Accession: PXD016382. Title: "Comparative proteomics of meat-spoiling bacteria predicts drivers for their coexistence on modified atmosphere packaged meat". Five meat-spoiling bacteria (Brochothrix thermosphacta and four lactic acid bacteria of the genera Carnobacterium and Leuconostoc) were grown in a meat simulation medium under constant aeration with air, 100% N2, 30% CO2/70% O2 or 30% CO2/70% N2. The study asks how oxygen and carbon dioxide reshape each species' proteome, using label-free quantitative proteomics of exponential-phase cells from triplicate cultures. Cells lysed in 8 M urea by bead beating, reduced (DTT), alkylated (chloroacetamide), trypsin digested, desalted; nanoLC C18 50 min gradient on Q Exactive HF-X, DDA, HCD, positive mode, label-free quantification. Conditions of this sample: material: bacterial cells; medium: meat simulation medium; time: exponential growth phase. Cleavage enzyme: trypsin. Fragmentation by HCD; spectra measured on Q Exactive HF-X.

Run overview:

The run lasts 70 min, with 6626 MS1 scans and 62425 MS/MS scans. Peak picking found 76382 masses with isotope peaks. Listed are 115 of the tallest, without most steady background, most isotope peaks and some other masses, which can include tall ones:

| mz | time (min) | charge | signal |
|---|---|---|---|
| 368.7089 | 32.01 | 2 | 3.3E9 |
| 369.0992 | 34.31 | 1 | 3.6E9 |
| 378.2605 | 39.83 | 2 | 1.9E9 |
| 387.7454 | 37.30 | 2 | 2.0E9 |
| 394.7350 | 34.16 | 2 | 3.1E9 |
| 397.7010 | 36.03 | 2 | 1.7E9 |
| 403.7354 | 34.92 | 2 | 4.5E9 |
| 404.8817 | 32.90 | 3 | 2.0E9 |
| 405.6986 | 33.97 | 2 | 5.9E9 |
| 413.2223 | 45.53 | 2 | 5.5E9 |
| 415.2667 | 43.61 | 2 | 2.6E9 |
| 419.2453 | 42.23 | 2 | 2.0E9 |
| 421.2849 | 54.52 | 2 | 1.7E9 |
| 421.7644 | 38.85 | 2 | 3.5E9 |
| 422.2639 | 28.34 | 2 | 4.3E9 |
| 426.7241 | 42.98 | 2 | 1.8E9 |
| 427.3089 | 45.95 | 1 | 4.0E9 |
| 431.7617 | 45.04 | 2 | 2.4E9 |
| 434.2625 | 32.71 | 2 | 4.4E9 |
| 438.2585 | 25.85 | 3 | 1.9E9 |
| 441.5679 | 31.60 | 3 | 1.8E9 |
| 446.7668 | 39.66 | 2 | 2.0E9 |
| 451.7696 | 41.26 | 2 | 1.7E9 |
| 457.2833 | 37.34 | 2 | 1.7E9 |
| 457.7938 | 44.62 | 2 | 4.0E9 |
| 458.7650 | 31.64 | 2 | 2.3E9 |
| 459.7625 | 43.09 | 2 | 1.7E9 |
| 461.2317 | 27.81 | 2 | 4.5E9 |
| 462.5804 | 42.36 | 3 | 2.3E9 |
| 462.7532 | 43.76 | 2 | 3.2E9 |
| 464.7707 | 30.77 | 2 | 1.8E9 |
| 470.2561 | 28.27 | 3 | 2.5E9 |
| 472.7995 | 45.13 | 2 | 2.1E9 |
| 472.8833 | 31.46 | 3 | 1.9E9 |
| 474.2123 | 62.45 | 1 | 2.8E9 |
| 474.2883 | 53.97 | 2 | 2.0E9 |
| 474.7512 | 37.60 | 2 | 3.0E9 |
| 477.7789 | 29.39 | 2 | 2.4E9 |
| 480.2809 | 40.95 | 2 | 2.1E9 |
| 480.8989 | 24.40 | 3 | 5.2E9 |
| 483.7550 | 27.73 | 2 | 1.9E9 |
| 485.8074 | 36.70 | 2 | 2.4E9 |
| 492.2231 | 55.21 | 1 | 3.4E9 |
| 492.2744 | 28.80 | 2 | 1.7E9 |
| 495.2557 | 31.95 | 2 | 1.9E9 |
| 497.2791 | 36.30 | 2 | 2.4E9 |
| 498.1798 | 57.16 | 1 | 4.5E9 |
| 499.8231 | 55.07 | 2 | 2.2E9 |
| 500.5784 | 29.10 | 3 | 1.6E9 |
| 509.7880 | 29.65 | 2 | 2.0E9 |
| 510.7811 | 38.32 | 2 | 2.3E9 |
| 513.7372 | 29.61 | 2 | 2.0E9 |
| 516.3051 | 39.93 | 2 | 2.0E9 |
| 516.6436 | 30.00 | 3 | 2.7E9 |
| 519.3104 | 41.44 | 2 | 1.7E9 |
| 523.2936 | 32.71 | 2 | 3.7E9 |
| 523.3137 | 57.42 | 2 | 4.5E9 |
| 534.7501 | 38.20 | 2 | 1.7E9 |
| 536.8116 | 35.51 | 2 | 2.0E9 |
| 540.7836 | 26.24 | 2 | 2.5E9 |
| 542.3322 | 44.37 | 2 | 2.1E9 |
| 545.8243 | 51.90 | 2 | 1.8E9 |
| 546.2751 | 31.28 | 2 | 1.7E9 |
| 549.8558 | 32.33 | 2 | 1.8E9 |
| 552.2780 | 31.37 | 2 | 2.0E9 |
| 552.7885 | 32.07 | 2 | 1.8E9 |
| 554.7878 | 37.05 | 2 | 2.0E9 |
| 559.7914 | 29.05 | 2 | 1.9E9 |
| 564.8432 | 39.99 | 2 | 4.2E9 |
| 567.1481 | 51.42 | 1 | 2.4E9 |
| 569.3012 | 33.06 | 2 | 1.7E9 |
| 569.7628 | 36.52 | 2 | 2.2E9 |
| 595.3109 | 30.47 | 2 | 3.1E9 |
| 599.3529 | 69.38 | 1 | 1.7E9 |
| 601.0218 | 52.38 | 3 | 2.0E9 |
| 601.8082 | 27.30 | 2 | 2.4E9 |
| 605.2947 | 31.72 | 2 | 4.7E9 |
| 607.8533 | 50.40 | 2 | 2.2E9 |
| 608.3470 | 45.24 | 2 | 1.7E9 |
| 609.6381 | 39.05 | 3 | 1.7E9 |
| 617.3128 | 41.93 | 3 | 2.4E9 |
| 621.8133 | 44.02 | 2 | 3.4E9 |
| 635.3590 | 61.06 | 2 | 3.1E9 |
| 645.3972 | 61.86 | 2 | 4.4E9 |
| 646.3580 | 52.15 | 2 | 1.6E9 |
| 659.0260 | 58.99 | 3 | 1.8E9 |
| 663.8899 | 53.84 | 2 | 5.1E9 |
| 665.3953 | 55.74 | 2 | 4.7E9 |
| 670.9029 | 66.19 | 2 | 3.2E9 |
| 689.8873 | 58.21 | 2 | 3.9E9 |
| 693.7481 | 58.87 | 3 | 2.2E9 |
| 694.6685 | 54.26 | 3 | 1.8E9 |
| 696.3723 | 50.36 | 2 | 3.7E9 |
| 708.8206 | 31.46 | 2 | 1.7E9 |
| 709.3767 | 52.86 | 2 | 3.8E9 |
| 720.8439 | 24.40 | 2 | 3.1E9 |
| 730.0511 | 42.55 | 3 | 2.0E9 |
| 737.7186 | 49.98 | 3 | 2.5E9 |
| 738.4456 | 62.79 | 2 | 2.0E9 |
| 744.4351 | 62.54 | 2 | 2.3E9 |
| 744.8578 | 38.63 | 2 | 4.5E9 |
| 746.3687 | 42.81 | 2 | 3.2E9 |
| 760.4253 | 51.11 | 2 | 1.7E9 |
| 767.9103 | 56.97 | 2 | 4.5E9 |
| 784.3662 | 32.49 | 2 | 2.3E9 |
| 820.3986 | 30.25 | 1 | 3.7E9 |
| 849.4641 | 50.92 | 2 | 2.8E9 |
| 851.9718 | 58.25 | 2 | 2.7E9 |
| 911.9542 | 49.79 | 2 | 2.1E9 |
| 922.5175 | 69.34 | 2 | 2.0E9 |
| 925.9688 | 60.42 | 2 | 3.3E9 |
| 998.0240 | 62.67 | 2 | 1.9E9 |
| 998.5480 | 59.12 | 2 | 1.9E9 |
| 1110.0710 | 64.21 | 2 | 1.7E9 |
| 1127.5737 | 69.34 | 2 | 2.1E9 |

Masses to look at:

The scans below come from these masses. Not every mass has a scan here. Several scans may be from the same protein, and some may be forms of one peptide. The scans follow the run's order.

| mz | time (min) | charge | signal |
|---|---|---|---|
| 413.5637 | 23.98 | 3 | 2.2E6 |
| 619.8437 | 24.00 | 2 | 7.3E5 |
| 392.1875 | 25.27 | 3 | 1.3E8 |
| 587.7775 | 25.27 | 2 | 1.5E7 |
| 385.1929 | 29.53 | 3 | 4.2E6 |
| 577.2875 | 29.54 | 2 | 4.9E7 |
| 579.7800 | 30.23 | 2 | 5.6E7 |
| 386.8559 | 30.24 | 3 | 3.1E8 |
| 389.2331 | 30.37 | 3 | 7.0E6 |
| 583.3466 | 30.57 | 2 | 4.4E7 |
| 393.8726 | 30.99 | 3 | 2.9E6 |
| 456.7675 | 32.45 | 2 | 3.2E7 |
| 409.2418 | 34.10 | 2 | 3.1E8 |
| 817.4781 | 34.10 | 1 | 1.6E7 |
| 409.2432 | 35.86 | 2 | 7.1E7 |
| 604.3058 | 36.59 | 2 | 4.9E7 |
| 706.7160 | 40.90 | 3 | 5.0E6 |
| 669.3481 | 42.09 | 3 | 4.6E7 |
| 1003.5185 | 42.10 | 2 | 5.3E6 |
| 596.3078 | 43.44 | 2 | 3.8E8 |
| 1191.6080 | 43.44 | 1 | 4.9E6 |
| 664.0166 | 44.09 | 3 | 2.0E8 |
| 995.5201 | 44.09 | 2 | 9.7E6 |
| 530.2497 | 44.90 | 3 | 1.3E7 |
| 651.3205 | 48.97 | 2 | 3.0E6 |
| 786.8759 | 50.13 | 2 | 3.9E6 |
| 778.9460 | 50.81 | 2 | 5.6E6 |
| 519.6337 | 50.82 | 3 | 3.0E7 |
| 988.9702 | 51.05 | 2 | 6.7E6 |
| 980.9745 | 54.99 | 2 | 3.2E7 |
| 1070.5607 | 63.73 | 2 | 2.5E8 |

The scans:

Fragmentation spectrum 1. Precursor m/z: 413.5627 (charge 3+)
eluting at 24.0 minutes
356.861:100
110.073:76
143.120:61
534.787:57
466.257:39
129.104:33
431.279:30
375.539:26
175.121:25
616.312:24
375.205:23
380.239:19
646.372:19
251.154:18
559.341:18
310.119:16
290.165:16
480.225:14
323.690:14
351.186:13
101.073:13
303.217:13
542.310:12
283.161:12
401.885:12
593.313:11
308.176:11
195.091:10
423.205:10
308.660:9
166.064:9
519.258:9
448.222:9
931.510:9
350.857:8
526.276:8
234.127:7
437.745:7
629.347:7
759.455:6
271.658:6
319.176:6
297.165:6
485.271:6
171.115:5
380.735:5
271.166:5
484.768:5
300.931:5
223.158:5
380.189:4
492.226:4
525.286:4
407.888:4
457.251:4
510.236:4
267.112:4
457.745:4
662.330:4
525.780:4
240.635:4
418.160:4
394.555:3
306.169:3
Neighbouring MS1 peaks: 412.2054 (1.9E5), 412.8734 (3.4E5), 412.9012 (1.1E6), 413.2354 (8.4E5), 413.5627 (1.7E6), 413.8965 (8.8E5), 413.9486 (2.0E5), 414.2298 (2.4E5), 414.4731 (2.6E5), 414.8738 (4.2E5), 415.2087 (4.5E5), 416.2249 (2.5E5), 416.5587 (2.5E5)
Fragment matches: y1 175.121, y2 303.217, y3 431.279, y4 559.341, y5 646.372, y5++ 323.690, y6 759.455, y7++ 437.745, y8 931.510, y8++ 466.257, y9++ 534.787, y9+++ 356.861, y10+++ 394.555, b2 171.115, b3 308.176, b5 480.225, b6 593.313, y4-NH3 542.310, y4-NH3++ 271.658, y5-NH3 629.347, y8-H2O++ 457.251, y8-NH3++ 457.745, y9-H2O++ 525.780, y9-NH3++ 526.276, b3-H2O 290.165, b7-H2O 662.330, a2 143.120, p-NH3+++ 407.888, internal-HG 195.091, internal-IH-CO 223.158, internal-IH 251.154, internal-HGD 310.119, internal-IHGD 423.205, imm. Q 101.073, imm. H 110.073
Proposed peptides:
  GIHGDLSQQKR (0.99)
Protein: DEAD-box ATP-dependent RNA helicase CshA (cshA, A0AAW9JPV5)

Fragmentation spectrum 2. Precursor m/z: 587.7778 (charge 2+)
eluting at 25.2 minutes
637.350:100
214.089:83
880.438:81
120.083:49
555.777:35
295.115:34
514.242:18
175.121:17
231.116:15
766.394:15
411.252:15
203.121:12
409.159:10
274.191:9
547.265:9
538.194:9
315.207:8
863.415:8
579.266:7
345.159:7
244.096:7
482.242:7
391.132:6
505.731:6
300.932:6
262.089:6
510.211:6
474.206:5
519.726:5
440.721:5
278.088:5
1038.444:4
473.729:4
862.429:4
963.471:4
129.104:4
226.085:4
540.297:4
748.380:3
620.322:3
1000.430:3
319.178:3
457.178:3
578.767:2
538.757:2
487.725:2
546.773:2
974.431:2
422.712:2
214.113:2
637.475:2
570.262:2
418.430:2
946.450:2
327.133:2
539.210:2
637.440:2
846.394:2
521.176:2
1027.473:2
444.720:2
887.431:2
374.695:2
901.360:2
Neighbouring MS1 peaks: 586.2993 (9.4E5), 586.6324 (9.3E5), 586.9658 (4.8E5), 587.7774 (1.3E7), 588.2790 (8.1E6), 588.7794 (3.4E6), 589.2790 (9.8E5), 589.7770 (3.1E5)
Fragment matches: y1 175.121, y2 274.191, y3 411.252, y4 540.297, y5 637.350, y5++ 319.178, y6 766.394, y7 880.438, y7++ 440.721, y8 1027.473, y8++ 514.242, b2 295.115, b3 409.159, b7 901.360, b8 1000.430, y5-NH3 620.322, y6-H2O 748.380, y6-H2O++ 374.695, y7-H2O 862.429, y7-NH3 863.415, y8-CH4SO 963.471, y8-CH4SO++ 482.242, y8-NH3++ 505.731, b2-CH4SO 231.116, b3-CH4SO 345.159, b4-CH4SO 474.206, b4-NH3 521.176, p-CH4SO++ 555.777, p-H2O++ 578.767, p-NH3++ 579.266, internal-NE-H2O 226.085, internal-NE 244.096, internal-M(ox)N 262.089, internal-M(ox)NE 391.132, imm. F 120.083
Proposed peptides:
  FM(ox)NEPEHVR (0.99)
Protein: DEAD-box ATP-dependent RNA helicase CshA (cshA, A0AAW9JPV5)

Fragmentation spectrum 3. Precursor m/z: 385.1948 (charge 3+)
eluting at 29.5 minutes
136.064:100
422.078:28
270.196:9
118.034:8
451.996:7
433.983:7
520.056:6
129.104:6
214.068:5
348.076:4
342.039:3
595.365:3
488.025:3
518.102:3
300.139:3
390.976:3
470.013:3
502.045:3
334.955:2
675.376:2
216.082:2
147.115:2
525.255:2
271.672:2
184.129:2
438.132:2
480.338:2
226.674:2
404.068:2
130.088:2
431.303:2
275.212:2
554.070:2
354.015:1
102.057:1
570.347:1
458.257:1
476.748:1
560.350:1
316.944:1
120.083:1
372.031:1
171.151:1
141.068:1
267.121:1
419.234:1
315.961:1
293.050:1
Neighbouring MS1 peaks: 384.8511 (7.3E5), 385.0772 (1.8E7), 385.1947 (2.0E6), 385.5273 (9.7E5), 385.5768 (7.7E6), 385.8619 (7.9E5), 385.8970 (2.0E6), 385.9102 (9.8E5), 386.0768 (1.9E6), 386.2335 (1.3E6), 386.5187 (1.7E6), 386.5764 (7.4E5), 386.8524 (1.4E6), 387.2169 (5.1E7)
Fragment matches: y1 147.115, y6++ 419.234, y7++ 476.748, y1-NH3 130.088, y8-NH3++ 525.255
Proposed peptides:
  SNDLERYEK (0.90)
Protein: DEAD-box ATP-dependent RNA helicase CshA (cshA, A0AAW9JPV5)

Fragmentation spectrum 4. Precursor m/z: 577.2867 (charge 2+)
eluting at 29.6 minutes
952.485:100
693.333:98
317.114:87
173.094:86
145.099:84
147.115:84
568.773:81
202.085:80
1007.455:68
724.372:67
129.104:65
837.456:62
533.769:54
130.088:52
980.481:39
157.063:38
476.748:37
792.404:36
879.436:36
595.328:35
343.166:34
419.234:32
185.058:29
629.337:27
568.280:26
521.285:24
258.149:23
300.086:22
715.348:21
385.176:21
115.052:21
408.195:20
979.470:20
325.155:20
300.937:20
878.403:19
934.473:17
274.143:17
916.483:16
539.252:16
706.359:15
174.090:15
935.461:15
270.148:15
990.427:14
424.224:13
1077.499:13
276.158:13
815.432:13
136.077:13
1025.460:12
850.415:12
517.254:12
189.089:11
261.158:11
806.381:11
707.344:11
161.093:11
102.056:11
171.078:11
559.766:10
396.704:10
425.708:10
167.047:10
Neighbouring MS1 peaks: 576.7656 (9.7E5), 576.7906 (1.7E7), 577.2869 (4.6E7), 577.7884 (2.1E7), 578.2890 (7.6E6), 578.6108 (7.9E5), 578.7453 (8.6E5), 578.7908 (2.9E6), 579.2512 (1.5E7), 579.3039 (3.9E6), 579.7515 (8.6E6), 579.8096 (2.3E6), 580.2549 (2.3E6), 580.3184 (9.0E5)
The same neutral mass as scan 3, at another charge and at about the same time. Shared peaks include scan 3's y1, y6++ and y7++.
Fragment matches: y1 147.115, y2 276.158, y4 595.328, y5 724.372, y6 837.456, y6++ 419.234, y7 952.485, y7++ 476.748, y8++ 533.769, b2 202.085, b3 317.114, b6 715.348, b8 1007.455, y1-H2O 129.104, y1-NH3 130.088, y2-H2O 258.149, y5-H2O 706.359, y5-NH3 707.344, y7-H2O 934.473, y7-NH3 935.461, b2-NH3 185.058, b3-NH3 300.086, b8-NH3 990.427, a2 174.090, p-H2O++ 568.280, p-NH3++ 568.773, internal-NDL 343.166, imm. E 102.056, imm. Y 136.077
Proposed peptides:
  SNDLERYEK (0.99)
Protein: DEAD-box ATP-dependent RNA helicase CshA (cshA, A0AAW9JPV5)
Apparently also in the isolation window: TATSVGDIM(ox)NK, charge 2, m/z 576.79; its peaks: b2 173.094, y2 261.158, b3 274.143, y3 408.195, y4 521.285, y6 693.333, y7 792.404, y8 879.436, y9 980.481

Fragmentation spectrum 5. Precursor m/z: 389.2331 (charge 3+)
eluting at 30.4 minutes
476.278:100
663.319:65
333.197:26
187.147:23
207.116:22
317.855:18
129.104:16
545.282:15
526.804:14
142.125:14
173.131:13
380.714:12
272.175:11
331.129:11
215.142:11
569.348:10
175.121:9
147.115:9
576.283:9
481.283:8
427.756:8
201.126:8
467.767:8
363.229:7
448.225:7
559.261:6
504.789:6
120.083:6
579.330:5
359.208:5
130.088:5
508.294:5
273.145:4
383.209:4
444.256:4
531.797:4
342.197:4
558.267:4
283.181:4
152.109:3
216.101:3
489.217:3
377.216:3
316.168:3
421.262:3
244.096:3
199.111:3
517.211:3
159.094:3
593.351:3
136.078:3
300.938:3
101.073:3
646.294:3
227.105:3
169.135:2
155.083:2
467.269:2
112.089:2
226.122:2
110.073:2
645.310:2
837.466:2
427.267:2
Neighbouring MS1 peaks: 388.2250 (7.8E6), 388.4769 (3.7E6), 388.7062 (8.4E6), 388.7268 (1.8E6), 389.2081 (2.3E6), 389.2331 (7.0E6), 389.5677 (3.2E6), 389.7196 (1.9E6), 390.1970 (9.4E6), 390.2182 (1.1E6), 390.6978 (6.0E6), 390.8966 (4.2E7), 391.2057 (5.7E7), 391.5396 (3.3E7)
Fragment matches: y1 175.121, y3 359.208, y5 569.348, y6++ 363.229, y7++ 427.756, y8++ 476.278, y8+++ 317.855, y9++ 526.804, b2 215.142, y7-NH3 837.466, y8-H2O++ 467.269, y8-NH3++ 467.767, b5-H2O 579.330, b8-NH3++ 444.256, a2 187.147, internal-PER 383.209, internal-PERPL 593.351, imm. R-NH3 112.089
Proposed peptides:
  ITPERPLPSR (0.99)
Protein: DEAD-box ATP-dependent RNA helicase CshA (cshA, A0AAW9JPV5)

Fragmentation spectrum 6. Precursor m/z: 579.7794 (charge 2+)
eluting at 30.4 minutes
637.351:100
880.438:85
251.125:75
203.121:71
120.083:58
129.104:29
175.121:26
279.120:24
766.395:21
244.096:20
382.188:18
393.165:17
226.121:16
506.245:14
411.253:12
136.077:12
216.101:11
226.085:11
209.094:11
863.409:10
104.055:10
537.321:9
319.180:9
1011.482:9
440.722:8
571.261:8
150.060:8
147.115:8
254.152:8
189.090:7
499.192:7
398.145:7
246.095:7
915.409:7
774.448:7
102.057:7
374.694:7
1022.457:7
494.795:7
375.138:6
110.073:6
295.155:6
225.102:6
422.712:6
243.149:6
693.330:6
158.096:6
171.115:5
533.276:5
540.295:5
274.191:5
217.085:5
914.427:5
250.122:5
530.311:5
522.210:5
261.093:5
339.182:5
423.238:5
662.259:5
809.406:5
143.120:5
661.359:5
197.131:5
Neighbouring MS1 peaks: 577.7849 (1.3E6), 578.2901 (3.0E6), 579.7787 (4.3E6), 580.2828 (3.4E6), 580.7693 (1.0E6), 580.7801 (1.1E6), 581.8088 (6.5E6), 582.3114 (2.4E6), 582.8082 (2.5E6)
Relative to scan 2, the neutral mass is about 16.00 Da lighter. Shared peaks include scan 2's y2, y3, y4, y5, y5++, y6, y7 and y7++. Shifted by that mass, divided by the ion's charge: scan 2's b2 to 279.120, b3 to 393.165, y8 to 1011.482, y8++ to 506.245.
Fragment matches: y1 175.121, y2 274.191, y3 411.253, y4 540.295, y5 637.351, y5++ 319.180, y6 766.395, y7 880.438, y7++ 440.722, y8 1011.482, y8++ 506.245, b2 279.120, b3 393.165, b4 522.210, y1-NH3 158.096, y6-H2O++ 374.694, y7-NH3 863.409, a2 251.125, internal-NE-CO 216.101, internal-NE-H2O 226.085, internal-NE 244.096, internal-MN 246.095, internal-MNE 375.138, imm. E 102.057, imm. M 104.055, imm. H 110.073, imm. F 120.083
Proposed peptides:
  FMNEPEHVR (0.99)
Protein: DEAD-box ATP-dependent RNA helicase CshA (cshA, A0AAW9JPV5)

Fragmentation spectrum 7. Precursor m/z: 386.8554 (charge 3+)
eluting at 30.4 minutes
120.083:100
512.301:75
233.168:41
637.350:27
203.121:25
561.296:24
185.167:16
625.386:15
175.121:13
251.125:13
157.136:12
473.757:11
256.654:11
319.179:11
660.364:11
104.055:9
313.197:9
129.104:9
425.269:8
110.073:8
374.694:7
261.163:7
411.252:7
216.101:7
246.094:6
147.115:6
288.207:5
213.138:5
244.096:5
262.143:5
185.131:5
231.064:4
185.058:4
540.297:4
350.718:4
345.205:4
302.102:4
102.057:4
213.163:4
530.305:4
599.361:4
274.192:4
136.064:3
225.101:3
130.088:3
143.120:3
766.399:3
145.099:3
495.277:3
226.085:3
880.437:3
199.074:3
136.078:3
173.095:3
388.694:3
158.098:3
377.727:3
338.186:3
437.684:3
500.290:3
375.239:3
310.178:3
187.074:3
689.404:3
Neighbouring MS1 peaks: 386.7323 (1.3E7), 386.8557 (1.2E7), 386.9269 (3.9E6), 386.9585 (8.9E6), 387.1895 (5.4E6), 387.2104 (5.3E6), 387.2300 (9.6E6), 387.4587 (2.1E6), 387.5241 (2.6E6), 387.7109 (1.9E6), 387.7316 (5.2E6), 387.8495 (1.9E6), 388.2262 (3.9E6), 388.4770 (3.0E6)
Same neutral mass as scan 6, in a different charge state and at about the same time. Recurring here: that scan's y1, y2, y3, y4, y5, y5++, y6 and y7.
Fragment matches: y1 175.121, y2 274.192, y3 411.252, y4 540.297, y5 637.350, y5++ 319.179, y6 766.399, y7 880.437, y6-H2O++ 374.694, a2 251.125, imm. E 102.057, imm. M 104.055, imm. H 110.073, imm. F 120.083
Proposed peptides:
  FMNEPEHVR (0.99)
Protein: DEAD-box ATP-dependent RNA helicase CshA (cshA, A0AAW9JPV5)

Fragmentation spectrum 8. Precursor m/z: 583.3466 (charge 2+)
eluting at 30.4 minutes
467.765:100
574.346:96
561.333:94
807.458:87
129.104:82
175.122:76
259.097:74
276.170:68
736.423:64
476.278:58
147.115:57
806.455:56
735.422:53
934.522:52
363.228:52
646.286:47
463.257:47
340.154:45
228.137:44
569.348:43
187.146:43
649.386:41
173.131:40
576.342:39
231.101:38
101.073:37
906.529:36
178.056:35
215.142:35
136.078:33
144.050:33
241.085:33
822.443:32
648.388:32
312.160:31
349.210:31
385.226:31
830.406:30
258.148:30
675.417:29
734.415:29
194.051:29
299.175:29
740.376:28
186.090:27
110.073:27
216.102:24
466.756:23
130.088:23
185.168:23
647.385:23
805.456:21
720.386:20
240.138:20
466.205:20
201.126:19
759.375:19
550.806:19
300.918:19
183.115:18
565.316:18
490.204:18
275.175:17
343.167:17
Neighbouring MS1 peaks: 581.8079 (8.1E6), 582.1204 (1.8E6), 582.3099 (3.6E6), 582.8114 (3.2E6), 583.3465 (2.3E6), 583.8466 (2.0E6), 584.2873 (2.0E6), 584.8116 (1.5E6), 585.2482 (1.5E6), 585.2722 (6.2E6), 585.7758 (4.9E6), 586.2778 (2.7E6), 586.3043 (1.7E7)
The same neutral mass as scan 5, at another charge and at about the same time. Shared peaks include that scan's b2, y1, y5, y6++ and y8++.
Fragment matches: y1 175.122, y5 569.348, y6++ 363.228, y8++ 476.278, b2 215.142, b5++ 299.175, y5-H2O++ 276.170, y8-NH3 934.522, y8-NH3++ 467.765, a2 187.146, p-H2O++ 574.346
Proposed peptides:
  ITPERPLPSR (0.95)
Protein: DEAD-box ATP-dependent RNA helicase CshA (cshA, A0AAW9JPV5)
Apparently also in the isolation window: VDQM(ox)VLSTQK, charge 2, m/z 582.81; its peaks: y1 147.115, y2 275.175, b3 343.167, y4 463.257, b4 490.204, y5 576.342, y7 822.443

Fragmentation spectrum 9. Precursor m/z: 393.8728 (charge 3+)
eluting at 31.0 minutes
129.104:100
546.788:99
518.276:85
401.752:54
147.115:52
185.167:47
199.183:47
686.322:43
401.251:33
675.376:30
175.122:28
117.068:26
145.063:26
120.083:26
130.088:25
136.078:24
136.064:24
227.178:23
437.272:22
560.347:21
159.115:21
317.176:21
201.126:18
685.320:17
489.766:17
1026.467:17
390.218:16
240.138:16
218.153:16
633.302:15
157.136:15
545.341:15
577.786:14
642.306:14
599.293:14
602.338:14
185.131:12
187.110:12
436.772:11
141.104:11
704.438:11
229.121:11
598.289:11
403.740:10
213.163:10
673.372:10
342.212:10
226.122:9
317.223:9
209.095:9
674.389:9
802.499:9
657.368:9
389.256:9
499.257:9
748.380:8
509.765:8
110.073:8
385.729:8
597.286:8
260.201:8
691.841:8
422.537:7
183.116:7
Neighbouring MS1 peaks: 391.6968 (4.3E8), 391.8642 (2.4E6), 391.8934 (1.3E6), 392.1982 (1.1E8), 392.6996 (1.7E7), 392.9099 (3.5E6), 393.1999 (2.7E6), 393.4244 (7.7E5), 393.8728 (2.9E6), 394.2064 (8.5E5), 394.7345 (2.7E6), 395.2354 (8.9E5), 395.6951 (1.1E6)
Fragment matches: y1 175.122, y3 389.256, y6++ 403.740, y8++ 489.766, y9++ 518.276, y10++ 546.788, b2 145.063, y5-NH3++ 317.176, y9-NH3++ 509.765, a2 117.068, imm. F 120.083
Proposed peptides:
  SGGGDRNFTIR (0.99)
Protein: DEAD-box ATP-dependent RNA helicase CshA (cshA, A0AAW9JPV5)

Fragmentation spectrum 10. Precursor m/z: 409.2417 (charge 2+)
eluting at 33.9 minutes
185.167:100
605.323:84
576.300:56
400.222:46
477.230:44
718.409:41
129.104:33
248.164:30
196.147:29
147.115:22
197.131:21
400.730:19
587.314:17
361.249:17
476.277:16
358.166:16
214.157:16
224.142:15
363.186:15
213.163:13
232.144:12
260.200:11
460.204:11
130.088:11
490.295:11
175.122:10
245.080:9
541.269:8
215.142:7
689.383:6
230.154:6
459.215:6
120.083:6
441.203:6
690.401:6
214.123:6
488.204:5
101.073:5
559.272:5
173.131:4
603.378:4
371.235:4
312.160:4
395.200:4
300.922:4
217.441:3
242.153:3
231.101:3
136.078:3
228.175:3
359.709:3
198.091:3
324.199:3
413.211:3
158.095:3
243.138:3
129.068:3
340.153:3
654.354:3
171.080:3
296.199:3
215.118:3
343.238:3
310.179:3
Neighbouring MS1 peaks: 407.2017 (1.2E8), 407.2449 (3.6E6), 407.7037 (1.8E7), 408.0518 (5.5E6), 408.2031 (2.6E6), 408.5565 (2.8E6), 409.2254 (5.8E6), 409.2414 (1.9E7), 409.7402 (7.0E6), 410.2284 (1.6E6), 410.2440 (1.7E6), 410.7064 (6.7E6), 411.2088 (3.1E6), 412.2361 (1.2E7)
Fragment matches: y1 147.115, y2 248.164, y3 361.249, y4 476.277, y5 605.323, y6 718.409, y6++ 359.709, b2 213.163, y1-H2O 129.104, y1-NH3 130.088, y2-H2O 230.154, y3-H2O 343.238, y5-H2O 587.314, b3-H2O 324.199, a2 185.167, p-NH3++ 400.730, internal-LT-H2O 197.131, internal-LT 215.142, internal-IE 243.138, internal-ED 245.080, internal-IED-H2O 340.153, internal-IED 358.166, internal-EDLT 459.215
Proposed peptides:
  VIEDLTK (0.99)
Protein: DEAD-box ATP-dependent RNA helicase CshA (cshA, A0AAW9JPV5)

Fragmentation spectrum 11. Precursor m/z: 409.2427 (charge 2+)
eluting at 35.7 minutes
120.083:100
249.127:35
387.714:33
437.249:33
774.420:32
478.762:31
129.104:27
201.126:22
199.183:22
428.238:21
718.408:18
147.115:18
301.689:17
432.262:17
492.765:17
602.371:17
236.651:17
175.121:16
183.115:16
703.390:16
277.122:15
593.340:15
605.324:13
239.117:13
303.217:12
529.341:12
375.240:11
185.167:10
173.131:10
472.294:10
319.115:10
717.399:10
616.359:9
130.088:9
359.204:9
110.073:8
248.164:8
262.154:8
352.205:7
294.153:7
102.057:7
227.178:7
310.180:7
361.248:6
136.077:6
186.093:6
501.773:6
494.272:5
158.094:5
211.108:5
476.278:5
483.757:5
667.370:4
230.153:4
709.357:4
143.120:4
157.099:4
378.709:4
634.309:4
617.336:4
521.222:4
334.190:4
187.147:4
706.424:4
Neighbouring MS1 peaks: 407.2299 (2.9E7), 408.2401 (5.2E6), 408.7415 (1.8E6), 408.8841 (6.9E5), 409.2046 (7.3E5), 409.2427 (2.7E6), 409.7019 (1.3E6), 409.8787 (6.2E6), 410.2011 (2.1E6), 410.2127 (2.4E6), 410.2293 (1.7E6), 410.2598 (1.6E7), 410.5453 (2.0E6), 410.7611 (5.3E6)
Same precursor as scan 10, but 2 min later. Recurring here: scan 10's y1, y2, y3, y4, y5 and y6.
Fragment matches: y1 147.115, y2 248.164, y3 361.248, y4 476.278, y5 605.324, y6 718.408, y1-H2O 129.104, y1-NH3 130.088, y2-H2O 230.153, a2 185.167, imm. E 102.057
Proposed peptides:
  VIEDLTK (0.90)
Protein: DEAD-box ATP-dependent RNA helicase CshA (cshA, A0AAW9JPV5)

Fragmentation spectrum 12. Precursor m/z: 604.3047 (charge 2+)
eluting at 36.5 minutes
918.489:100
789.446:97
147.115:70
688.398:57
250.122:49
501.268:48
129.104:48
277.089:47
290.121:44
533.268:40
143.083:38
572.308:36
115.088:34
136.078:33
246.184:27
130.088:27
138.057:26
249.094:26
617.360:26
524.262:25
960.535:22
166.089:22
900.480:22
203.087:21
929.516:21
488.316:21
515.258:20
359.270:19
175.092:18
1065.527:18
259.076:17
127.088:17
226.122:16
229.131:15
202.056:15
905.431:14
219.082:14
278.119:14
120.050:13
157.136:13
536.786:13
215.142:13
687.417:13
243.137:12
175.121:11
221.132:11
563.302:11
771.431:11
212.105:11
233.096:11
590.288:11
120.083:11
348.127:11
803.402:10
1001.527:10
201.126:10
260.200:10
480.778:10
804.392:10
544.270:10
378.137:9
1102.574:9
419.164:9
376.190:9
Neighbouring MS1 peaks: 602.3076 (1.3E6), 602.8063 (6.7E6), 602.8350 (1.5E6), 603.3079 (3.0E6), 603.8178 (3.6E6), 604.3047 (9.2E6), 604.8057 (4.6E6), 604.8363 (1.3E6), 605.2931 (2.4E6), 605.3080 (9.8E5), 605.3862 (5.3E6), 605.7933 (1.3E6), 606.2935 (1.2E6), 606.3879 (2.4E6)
Fragment matches: y1 147.115, y2 246.184, y3 359.270, y4 488.316, y5 617.360, y6 688.398, y7 789.446, y8 918.489, y9 1065.527, y9++ 533.268, b2 143.083, b3 290.121, b4 419.164, y1-H2O 129.104, y1-NH3 130.088, y7-H2O 771.431, y8-H2O 900.480, y9-CH4SO 1001.527, y9-CH4SO++ 501.268, y9-H2O++ 524.262, b3-CH4SO 226.122, a2 115.088, p-CH4SO++ 572.308, internal-EL-CO 215.142, internal-AM(ox) 219.082, internal-EL 243.137, internal-M(ox)E-CO 249.094, internal-M(ox)E-H2O 259.076, internal-M(ox)E 277.089, internal-AM(ox)E 348.127, internal-M(ox)ET 378.137
Proposed peptides:
  AAM(ox)ETAEELVK (0.99)
Protein: DEAD-box ATP-dependent RNA helicase CshA (cshA, A0AAW9JPV5)

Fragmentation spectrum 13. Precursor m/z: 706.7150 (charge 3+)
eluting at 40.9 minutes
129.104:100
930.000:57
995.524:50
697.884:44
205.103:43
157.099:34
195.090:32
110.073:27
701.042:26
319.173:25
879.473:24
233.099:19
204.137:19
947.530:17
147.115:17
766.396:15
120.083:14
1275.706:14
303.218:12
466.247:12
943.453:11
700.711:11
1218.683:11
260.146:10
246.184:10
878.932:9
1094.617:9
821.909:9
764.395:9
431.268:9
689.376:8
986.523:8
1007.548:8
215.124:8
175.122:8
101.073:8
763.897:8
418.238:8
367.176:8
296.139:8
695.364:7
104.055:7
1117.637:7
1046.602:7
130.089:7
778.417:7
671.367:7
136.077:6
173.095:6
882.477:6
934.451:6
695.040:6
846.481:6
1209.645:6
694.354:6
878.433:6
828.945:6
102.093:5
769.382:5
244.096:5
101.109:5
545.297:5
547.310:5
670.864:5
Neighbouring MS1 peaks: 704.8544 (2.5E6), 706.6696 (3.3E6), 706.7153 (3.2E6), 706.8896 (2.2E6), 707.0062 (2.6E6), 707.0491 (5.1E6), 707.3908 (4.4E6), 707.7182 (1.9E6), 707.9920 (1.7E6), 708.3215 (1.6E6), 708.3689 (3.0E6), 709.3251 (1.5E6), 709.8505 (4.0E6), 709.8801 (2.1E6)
Fragment matches: y1 147.115, y2 246.184, y4 431.268, y7 778.417, y13++ 694.354, y15++ 828.945, y16++ 879.473, y17++ 930.000, y18++ 995.524, b2 260.146, b12++ 670.864, b18++ 986.523, y1-H2O 129.104, y1-NH3 130.089, y6-H2O 689.376, y14-NH3++ 763.897, a1 101.109, p-H2O+++ 700.711, p-NH3+++ 701.042, imm. Q 101.073, imm. M 104.055, imm. F 120.083, b12++ isotope 671.367, y14-NH3++ isotope 764.395
Proposed peptides:
  KMTTLRPPTNAEAFEGQVK (0.99)
Protein: DEAD-box ATP-dependent RNA helicase CshA (cshA, A0AAW9JPV5)

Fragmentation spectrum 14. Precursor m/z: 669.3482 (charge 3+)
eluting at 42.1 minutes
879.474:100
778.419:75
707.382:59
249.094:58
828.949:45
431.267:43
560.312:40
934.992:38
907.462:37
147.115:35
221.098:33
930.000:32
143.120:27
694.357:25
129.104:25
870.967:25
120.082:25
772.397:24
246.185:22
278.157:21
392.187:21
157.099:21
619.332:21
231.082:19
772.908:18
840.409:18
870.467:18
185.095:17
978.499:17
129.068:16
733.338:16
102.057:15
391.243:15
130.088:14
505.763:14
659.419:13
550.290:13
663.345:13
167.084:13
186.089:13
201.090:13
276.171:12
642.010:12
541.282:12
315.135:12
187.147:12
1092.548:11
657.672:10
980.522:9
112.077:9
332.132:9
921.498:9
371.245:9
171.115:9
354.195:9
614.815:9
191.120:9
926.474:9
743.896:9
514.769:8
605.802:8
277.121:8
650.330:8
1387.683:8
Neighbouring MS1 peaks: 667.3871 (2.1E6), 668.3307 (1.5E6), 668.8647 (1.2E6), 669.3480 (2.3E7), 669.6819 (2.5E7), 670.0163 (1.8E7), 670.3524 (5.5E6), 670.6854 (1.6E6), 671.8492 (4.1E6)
Compared with scan 13, the neutral mass is about 112.10 Da lighter. Shared peaks include that scan's y1, y2, y4, y7, y13++, y15++, y16++ and y17++. Moved by the same mass, divided by the ion's charge: that scan's b12++ to 614.815 (b11++ here).
Fragment matches: y1 147.115, y2 246.185, y4 431.267, y5 560.312, y6 707.382, y6++ 354.195, y7 778.419, y8 907.462, y9 978.499, y10 1092.548, y13++ 694.357, y15++ 828.949, y16++ 879.474, y17++ 930.000, b2 249.094, b5 619.332, b9++ 514.769, b10++ 550.290, b11++ 614.815, b12++ 650.330, y1-H2O 129.104, y1-NH3 130.088, y16-H2O++ 870.467, y16-NH3++ 870.967, b2-CH4SO 185.095, b2-H2O 231.082, b3-H2O 332.132, b9-H2O++ 505.763, b10-H2O++ 541.282, b11-H2O++ 605.802, a2 221.098, p-H2O+++ 663.345, internal-NA 186.089, internal-AE 201.090, internal-FE 277.121, internal-NAE 315.135, internal-TLR 371.245, imm. E 102.057, imm. F 120.082
Proposed peptides:
  M(ox)TTLRPPTNAEAFEGQVK (0.99)
Protein: DEAD-box ATP-dependent RNA helicase CshA (cshA, A0AAW9JPV5)

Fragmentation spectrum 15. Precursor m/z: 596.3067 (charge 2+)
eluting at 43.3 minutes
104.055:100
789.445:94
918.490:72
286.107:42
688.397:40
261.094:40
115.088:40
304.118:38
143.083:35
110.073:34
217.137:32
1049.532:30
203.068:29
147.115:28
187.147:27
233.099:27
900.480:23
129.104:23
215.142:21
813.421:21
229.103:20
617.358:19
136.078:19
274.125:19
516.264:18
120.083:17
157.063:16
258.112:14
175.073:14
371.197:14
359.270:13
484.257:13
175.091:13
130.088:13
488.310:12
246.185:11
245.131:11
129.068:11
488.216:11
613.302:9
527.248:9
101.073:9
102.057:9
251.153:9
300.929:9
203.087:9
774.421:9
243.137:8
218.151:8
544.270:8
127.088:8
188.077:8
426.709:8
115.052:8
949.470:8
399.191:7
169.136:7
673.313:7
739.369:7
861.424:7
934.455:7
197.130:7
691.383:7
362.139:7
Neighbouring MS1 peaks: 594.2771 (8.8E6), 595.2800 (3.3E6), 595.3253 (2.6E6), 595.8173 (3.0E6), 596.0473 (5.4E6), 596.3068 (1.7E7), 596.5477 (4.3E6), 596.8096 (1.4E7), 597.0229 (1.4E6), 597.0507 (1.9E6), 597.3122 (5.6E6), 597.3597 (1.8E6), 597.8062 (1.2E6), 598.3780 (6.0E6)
Against scan 12, this peptide measures about 16.00 Da lighter. The peaks in common include that scan's y1, y2, y3, y4, y5, y6, y7 and y8. Shifted by that mass: scan 12's b3 to 274.125, y9 to 1049.532.
Fragment matches: y1 147.115, y2 246.185, y3 359.270, y4 488.310, y5 617.358, y6 688.397, y7 789.445, y8 918.490, y9 1049.532, b2 143.083, b3 274.125, y1-H2O 129.104, y1-NH3 130.088, y8-H2O 900.480, y9-H2O++ 516.264, a2 115.088, internal-AM-CO 175.091, internal-AM 203.087, internal-EL-CO 215.142, internal-ME-CO 233.099, internal-EL 243.137, internal-ME 261.094, imm. E 102.057, imm. M 104.055
Proposed peptides:
  AAMETAEELVK (0.99)
Protein: DEAD-box ATP-dependent RNA helicase CshA (cshA, A0AAW9JPV5)
Apparently also in the isolation window: SDTIPFNEIHNSNVSLEHEAK, charge 4, m/z 596.05; its peaks: b2 203.068, y2 218.151, b3 304.118, y4 484.257, y5 613.302, y7 813.421

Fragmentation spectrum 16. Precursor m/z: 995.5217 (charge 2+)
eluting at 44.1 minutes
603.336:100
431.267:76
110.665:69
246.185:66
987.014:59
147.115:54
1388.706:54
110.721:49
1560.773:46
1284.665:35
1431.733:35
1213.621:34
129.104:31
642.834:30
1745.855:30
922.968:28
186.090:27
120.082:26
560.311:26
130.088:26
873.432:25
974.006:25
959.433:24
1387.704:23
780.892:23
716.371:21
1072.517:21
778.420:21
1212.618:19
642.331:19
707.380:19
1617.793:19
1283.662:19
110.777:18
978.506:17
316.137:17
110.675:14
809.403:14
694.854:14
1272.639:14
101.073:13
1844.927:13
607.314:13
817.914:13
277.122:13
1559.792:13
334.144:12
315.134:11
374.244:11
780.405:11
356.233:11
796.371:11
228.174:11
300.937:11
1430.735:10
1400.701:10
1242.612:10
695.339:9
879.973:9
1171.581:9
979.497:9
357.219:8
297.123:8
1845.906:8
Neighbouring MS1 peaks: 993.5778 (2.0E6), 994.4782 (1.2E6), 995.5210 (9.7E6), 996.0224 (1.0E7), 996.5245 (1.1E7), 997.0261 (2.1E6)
Against scan 14, this peptide measures about 15.99 Da lighter. Recurring here: scan 14's y1, y2, y4, y5, y6, y7 and y9. Moved by the same mass, divided by the ion's charge: that scan's b5 to 603.336, b12++ to 642.331.
Fragment matches: y1 147.115, y2 246.185, y3 374.244, y4 431.267, y5 560.311, y6 707.380, y7 778.420, y9 978.506, y13 1387.704, b3 334.144, b5 603.336, b11 1212.618, b12 1283.662, b12++ 642.331, b13 1430.735, y1-H2O 129.104, y1-NH3 130.088, y2-H2O 228.174, y3-H2O 356.233, y3-NH3 357.219, y12-H2O 1272.639, b3-H2O 316.137, p-NH3++ 987.014, internal-NAE-H2O 297.123, internal-NAE 315.134, imm. Q 101.073, imm. F 120.082, b12++ isotope 642.834
Proposed peptides:
  MTTLRPPTNAEAFEGQVK (0.99)
Protein: DEAD-box ATP-dependent RNA helicase CshA (cshA, A0AAW9JPV5)
Apparently also in the isolation window: AMNDC(cam)GATVIYTYQNDR, charge 2, m/z 996.44; its peaks: y6 796.371, y7 959.433, y8 1072.517, y12 1400.701

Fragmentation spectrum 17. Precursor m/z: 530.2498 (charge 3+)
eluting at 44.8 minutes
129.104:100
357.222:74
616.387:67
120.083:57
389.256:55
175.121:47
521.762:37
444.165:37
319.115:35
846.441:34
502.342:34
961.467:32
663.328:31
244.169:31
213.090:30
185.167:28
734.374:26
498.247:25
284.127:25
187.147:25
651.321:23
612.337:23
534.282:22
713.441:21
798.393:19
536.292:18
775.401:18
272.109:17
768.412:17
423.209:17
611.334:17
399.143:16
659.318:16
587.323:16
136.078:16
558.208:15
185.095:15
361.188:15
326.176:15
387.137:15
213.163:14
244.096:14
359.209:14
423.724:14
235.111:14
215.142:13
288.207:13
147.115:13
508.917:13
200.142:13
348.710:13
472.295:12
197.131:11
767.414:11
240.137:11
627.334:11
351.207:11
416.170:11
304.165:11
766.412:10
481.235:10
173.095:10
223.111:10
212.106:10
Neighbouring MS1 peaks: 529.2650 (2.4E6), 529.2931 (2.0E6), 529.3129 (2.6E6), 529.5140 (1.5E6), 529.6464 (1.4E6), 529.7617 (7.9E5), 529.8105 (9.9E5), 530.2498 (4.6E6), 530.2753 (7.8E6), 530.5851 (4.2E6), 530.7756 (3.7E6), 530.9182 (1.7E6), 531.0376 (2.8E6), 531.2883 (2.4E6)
Fragment matches: y1 175.121, y3 423.209, y3++ 212.106, y4 536.292, y5 651.321, y6 798.393, y10++ 659.318, b2 272.109, b3 387.137, y3-CH4SO 359.209, y4-CH4SO 472.295, y5-CH4SO 587.323, p-CH4SO+++ 508.917, imm. F 120.083
Proposed peptides:
  C(pyrocam)KDFEKFDIM(ox)TR (0.75)
  other (0.25)
Protein: DEAD-box ATP-dependent RNA helicase CshA (cshA, A0AAW9JPV5), if the peptide is right

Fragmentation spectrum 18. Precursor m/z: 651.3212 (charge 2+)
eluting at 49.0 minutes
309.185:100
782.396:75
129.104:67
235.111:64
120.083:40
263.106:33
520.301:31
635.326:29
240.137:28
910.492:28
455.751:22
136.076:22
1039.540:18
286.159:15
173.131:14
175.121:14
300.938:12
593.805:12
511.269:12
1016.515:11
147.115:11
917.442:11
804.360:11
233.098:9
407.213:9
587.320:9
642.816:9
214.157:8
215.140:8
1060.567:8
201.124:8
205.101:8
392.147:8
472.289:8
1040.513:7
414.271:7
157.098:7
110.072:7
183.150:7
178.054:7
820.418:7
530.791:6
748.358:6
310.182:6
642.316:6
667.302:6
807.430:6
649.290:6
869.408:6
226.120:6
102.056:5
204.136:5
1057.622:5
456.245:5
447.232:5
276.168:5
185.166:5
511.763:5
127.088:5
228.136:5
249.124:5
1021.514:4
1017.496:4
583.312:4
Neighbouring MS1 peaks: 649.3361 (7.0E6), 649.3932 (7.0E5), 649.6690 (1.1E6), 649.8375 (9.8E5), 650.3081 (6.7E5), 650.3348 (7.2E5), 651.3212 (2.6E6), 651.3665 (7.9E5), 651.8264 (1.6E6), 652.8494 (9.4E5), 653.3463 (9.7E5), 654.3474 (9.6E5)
Fragment matches: y1 175.121, y2 276.168, y3 407.213, y4 520.301, y5 635.326, y6 782.396, y7 910.492, y7++ 455.751, y8 1039.540, y9++ 593.805, b2 263.106, b3 392.147, y7-NH3++ 447.232, y8-H2O 1021.514, y8-H2O++ 511.269, y8-NH3++ 511.763, a2 235.111, p-H2O++ 642.316, p-NH3++ 642.816, internal-MT-CO 205.101, internal-MT 233.098, imm. E 102.056, imm. F 120.083
Proposed peptides:
  DFEKFDIMTR (0.99)
Protein: DEAD-box ATP-dependent RNA helicase CshA (cshA, A0AAW9JPV5)

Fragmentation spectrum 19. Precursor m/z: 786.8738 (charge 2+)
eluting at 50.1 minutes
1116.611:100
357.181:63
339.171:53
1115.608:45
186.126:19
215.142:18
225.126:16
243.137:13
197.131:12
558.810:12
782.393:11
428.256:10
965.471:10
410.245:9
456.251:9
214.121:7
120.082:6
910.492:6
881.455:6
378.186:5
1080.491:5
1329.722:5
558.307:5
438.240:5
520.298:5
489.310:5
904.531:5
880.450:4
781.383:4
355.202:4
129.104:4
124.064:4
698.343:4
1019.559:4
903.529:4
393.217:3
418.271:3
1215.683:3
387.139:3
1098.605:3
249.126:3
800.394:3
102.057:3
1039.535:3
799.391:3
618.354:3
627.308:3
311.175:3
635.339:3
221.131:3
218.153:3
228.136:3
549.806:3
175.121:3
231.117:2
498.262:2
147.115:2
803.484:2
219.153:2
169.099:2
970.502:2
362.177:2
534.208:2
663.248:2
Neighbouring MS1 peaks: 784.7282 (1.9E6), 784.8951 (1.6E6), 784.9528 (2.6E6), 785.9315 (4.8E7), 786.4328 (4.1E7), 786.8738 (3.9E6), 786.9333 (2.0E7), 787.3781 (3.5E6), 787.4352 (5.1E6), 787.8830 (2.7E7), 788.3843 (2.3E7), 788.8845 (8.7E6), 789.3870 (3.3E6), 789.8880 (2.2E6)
Fragment matches: y1 175.121, y4 520.298, y6 782.393, y7 910.492, y8 1039.535, b3 387.139, b4 534.208, b5 663.248, imm. E 102.057, imm. F 120.082
Proposed peptides:
  C(pyrocam)KDFEKFDIMTR (0.40)
  other (0.60)
Protein: DEAD-box ATP-dependent RNA helicase CshA (cshA, A0AAW9JPV5), if the peptide is right

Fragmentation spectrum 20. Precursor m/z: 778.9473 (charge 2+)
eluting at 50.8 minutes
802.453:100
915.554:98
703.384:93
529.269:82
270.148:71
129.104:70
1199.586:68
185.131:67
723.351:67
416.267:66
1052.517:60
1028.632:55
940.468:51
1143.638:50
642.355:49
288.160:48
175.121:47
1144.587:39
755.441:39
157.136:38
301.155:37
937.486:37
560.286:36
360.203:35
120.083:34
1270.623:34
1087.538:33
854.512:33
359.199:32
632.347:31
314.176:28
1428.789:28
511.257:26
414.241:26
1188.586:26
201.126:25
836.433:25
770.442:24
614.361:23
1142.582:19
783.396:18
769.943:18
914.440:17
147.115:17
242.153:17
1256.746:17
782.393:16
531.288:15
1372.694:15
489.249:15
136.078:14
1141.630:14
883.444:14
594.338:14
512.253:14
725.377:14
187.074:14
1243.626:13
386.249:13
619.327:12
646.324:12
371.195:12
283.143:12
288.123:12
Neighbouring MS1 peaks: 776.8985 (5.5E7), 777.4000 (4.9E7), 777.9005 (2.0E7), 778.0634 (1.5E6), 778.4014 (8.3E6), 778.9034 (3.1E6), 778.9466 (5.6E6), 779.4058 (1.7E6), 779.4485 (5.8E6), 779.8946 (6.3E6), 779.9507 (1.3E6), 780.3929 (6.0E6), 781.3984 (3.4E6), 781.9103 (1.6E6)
Fragment matches: y1 175.121, y4 416.267, y6 632.347, y7 703.384, y8 802.453, y10 1028.632, y12 1256.746, y14 1428.789, b3 301.155, b4 414.241, b5 529.269, b6 642.355, b7 755.441, b8 854.512, b11 1141.630, b3-H2O 283.143, b5-H2O 511.257, a6 614.361, p-H2O++ 769.943, internal-VAA 242.153, internal-ATD 288.123, p-H2O++ isotope 770.442
Proposed peptides:
  KGDLDILVATDVAAR (0.99)
Protein: DEAD-box ATP-dependent RNA helicase CshA (cshA, A0AAW9JPV5)
Apparently also in the isolation window: SSLAFDTLYAEGQR, charge 2, m/z 779.39; its peaks: b3 288.160, b4 359.199, y3 360.203, y4 489.249, y5 560.286, y6 723.351, y7 836.433, y8 937.486, y9 1052.517, y10 1199.586, y11 1270.623

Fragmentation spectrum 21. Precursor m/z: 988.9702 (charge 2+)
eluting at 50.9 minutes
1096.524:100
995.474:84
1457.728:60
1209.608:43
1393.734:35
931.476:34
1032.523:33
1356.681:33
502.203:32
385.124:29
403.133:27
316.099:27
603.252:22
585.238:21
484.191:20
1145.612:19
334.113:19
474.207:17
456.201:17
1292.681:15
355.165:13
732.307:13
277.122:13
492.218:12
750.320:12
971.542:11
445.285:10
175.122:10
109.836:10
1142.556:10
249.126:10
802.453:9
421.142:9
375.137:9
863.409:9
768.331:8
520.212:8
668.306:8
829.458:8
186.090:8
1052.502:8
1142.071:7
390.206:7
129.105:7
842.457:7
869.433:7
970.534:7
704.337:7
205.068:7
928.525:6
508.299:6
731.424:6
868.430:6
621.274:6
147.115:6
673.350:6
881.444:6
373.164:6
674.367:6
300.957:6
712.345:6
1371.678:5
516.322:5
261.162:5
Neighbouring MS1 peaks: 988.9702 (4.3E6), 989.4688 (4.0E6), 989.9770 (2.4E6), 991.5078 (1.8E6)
Fragment matches: y1 175.122, y4 508.299, y8 995.474, y9 1096.524, y10 1209.608, y11 1356.681, y12 1457.728, b3 334.113, b4 421.142, b5 520.212, b7 768.331, y8-CH4SO 931.476, y9-CH4SO 1032.523, y10-CH4SO 1145.612, y11-CH4SO 1292.681, y12-CH4SO 1393.734, b3-H2O 316.099, b4-H2O 403.133, b5-H2O 502.203, b6-H2O 603.252, b7-CH4SO 704.337, b7-H2O 750.320, b8-H2O 863.409, a5 492.218, internal-GM(ox) 205.068, internal-TF 249.126, internal-FI 261.162
Proposed peptides:
  EGM(ox)SVTFITPNEM(ox)GYLR (0.99)
Protein: DEAD-box ATP-dependent RNA helicase CshA (cshA, A0AAW9JPV5)

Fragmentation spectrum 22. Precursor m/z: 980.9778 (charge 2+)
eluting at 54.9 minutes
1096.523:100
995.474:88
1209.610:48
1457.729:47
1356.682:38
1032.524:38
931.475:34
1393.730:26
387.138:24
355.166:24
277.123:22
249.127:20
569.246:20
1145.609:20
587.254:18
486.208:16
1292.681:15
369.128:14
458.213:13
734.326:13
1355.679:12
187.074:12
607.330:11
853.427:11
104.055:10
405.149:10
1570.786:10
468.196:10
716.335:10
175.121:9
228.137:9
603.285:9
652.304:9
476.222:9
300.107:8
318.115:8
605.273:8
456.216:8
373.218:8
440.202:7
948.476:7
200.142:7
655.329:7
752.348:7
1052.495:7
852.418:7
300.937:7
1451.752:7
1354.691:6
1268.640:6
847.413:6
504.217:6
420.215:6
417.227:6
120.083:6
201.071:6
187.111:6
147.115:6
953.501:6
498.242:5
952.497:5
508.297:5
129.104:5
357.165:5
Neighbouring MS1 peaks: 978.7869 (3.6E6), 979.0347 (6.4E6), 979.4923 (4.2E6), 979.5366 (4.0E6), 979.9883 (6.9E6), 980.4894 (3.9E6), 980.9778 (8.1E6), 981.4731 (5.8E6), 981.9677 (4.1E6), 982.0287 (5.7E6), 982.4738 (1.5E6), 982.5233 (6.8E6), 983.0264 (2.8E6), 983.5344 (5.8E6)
Compared with scan 21, the neutral mass is about 15.98 Da lighter. Recurring here: that scan's y1, y4, y8, y9, y10, y11 and y12. Shifted by that mass: scan 21's b4 to 405.149, b5 to 504.217.
Fragment matches: y1 175.121, y4 508.297, y5 655.329, y8 995.474, y8++ 498.242, y9 1096.523, y10 1209.610, y11 1356.682, y12 1457.729, b2 187.074, b3 318.115, b4 405.149, b5 504.217, b6 605.273, y8-CH4SO 931.475, y9-CH4SO 1032.524, y10-CH4SO 1145.609, y11-CH4SO 1292.681, y12-CH4SO 1393.730, b3-H2O 300.107, b4-H2O 387.138, b5-H2O 486.208, b6-H2O 587.254, b7-H2O 734.326, b8-H2O 847.413, a5 476.222, internal-SV 187.111, internal-TF 249.127, imm. M 104.055, imm. F 120.083
Proposed peptides:
  EGMSVTFITPNEM(ox)GYLR (0.99)
Protein: DEAD-box ATP-dependent RNA helicase CshA (cshA, A0AAW9JPV5)

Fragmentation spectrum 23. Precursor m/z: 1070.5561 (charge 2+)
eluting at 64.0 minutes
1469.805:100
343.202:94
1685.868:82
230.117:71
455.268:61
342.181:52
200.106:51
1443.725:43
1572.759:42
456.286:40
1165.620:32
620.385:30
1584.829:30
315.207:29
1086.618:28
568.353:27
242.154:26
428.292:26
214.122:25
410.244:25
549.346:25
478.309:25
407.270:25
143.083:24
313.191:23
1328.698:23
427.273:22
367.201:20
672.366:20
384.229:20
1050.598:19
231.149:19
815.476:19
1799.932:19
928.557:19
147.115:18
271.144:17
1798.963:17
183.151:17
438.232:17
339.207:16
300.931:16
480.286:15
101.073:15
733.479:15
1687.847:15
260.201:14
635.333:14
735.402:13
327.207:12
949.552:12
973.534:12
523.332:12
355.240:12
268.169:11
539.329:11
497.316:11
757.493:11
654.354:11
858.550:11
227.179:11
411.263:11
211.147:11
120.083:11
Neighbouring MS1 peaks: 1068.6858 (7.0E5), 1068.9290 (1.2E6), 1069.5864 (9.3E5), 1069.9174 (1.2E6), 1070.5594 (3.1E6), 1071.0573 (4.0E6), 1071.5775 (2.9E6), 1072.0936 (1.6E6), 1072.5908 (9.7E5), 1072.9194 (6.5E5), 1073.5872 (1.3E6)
Fragment matches: y1 147.115, y2 260.201, y3 407.270, y4 478.309, y5 549.346, y6 620.385, y7 733.479, y9 949.552, y10 1050.598, y11 1165.620, y12 1328.698, y13 1443.725, y14 1572.759, b2 143.083, b3 214.122, b4 342.181, b5 455.268, b6 568.353, a5 427.273, internal-AAQ 271.144, internal-AQL 313.191, internal-IAAA 327.207, internal-QLL 355.240, internal-AAQL 384.229, imm. Q 101.073, imm. F 120.083
Proposed peptides:
  AAAQLLEDYDTTDIAAAFLK (0.99)
Protein: DEAD-box ATP-dependent RNA helicase CshA (cshA, A0AAW9JPV5)

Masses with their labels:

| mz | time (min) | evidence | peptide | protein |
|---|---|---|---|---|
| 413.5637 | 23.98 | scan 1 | GIHGDLSQQKR | cshA |
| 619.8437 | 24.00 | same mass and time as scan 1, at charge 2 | GIHGDLSQQKR | cshA |
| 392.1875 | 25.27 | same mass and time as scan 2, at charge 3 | FM(ox)NEPEHVR | cshA |
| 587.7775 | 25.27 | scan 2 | FM(ox)NEPEHVR | cshA |
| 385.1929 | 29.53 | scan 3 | SNDLERYEK | cshA |
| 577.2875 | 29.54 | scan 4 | SNDLERYEK | cshA |
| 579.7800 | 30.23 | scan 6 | FMNEPEHVR | cshA |
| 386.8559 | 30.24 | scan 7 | FMNEPEHVR | cshA |
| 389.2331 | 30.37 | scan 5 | ITPERPLPSR | cshA |
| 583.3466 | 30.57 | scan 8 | ITPERPLPSR | cshA |
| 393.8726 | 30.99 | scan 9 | SGGGDRNFTIR | cshA |
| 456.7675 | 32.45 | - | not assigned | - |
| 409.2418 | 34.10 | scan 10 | VIEDLTK | cshA |
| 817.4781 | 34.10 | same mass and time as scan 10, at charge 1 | VIEDLTK | cshA |
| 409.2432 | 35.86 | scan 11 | VIEDLTK | cshA |
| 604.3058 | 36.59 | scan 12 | AAM(ox)ETAEELVK | cshA |
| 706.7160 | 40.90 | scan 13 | KMTTLRPPTNAEAFEGQVK | cshA |
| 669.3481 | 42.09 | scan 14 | M(ox)TTLRPPTNAEAFEGQVK | cshA |
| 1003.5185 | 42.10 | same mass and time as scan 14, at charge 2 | M(ox)TTLRPPTNAEAFEGQVK | cshA |
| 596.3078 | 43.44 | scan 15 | AAMETAEELVK | cshA |
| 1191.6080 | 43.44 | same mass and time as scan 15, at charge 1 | AAMETAEELVK | cshA |
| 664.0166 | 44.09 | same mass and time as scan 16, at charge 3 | MTTLRPPTNAEAFEGQVK | cshA |
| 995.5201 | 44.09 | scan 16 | MTTLRPPTNAEAFEGQVK | cshA |
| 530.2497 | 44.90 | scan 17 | C(pyrocam)KDFEKFDIM(ox)TR (uncertain) | cshA, if the peptide is right |
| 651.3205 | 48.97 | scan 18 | DFEKFDIMTR | cshA |
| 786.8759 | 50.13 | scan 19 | C(pyrocam)KDFEKFDIMTR (only a guess) | cshA, if the peptide is right |
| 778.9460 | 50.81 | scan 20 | KGDLDILVATDVAAR | cshA |
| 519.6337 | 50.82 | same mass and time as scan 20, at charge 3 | KGDLDILVATDVAAR | cshA |
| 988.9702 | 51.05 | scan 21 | EGM(ox)SVTFITPNEM(ox)GYLR | cshA |
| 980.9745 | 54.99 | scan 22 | EGMSVTFITPNEM(ox)GYLR | cshA |
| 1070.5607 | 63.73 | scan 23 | AAAQLLEDYDTTDIAAAFLK | cshA |

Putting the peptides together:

- Scans 1, 2, 3, 4, 5, 6, 7, 8, 9, 10, 11, 12, 13, 14, 15, 16, 18, 20, 21, 22 and 23: 13 peptides of DEAD-box ATP-dependent RNA helicase CshA (cshA, A0AAW9JPV5). These scans cover residues 195-203, 223-232, 268-278, 287-301, 336-359, 361-419, 432-441 and 527-537 of its 541 residues. Scans 17 and 19 may belong here too.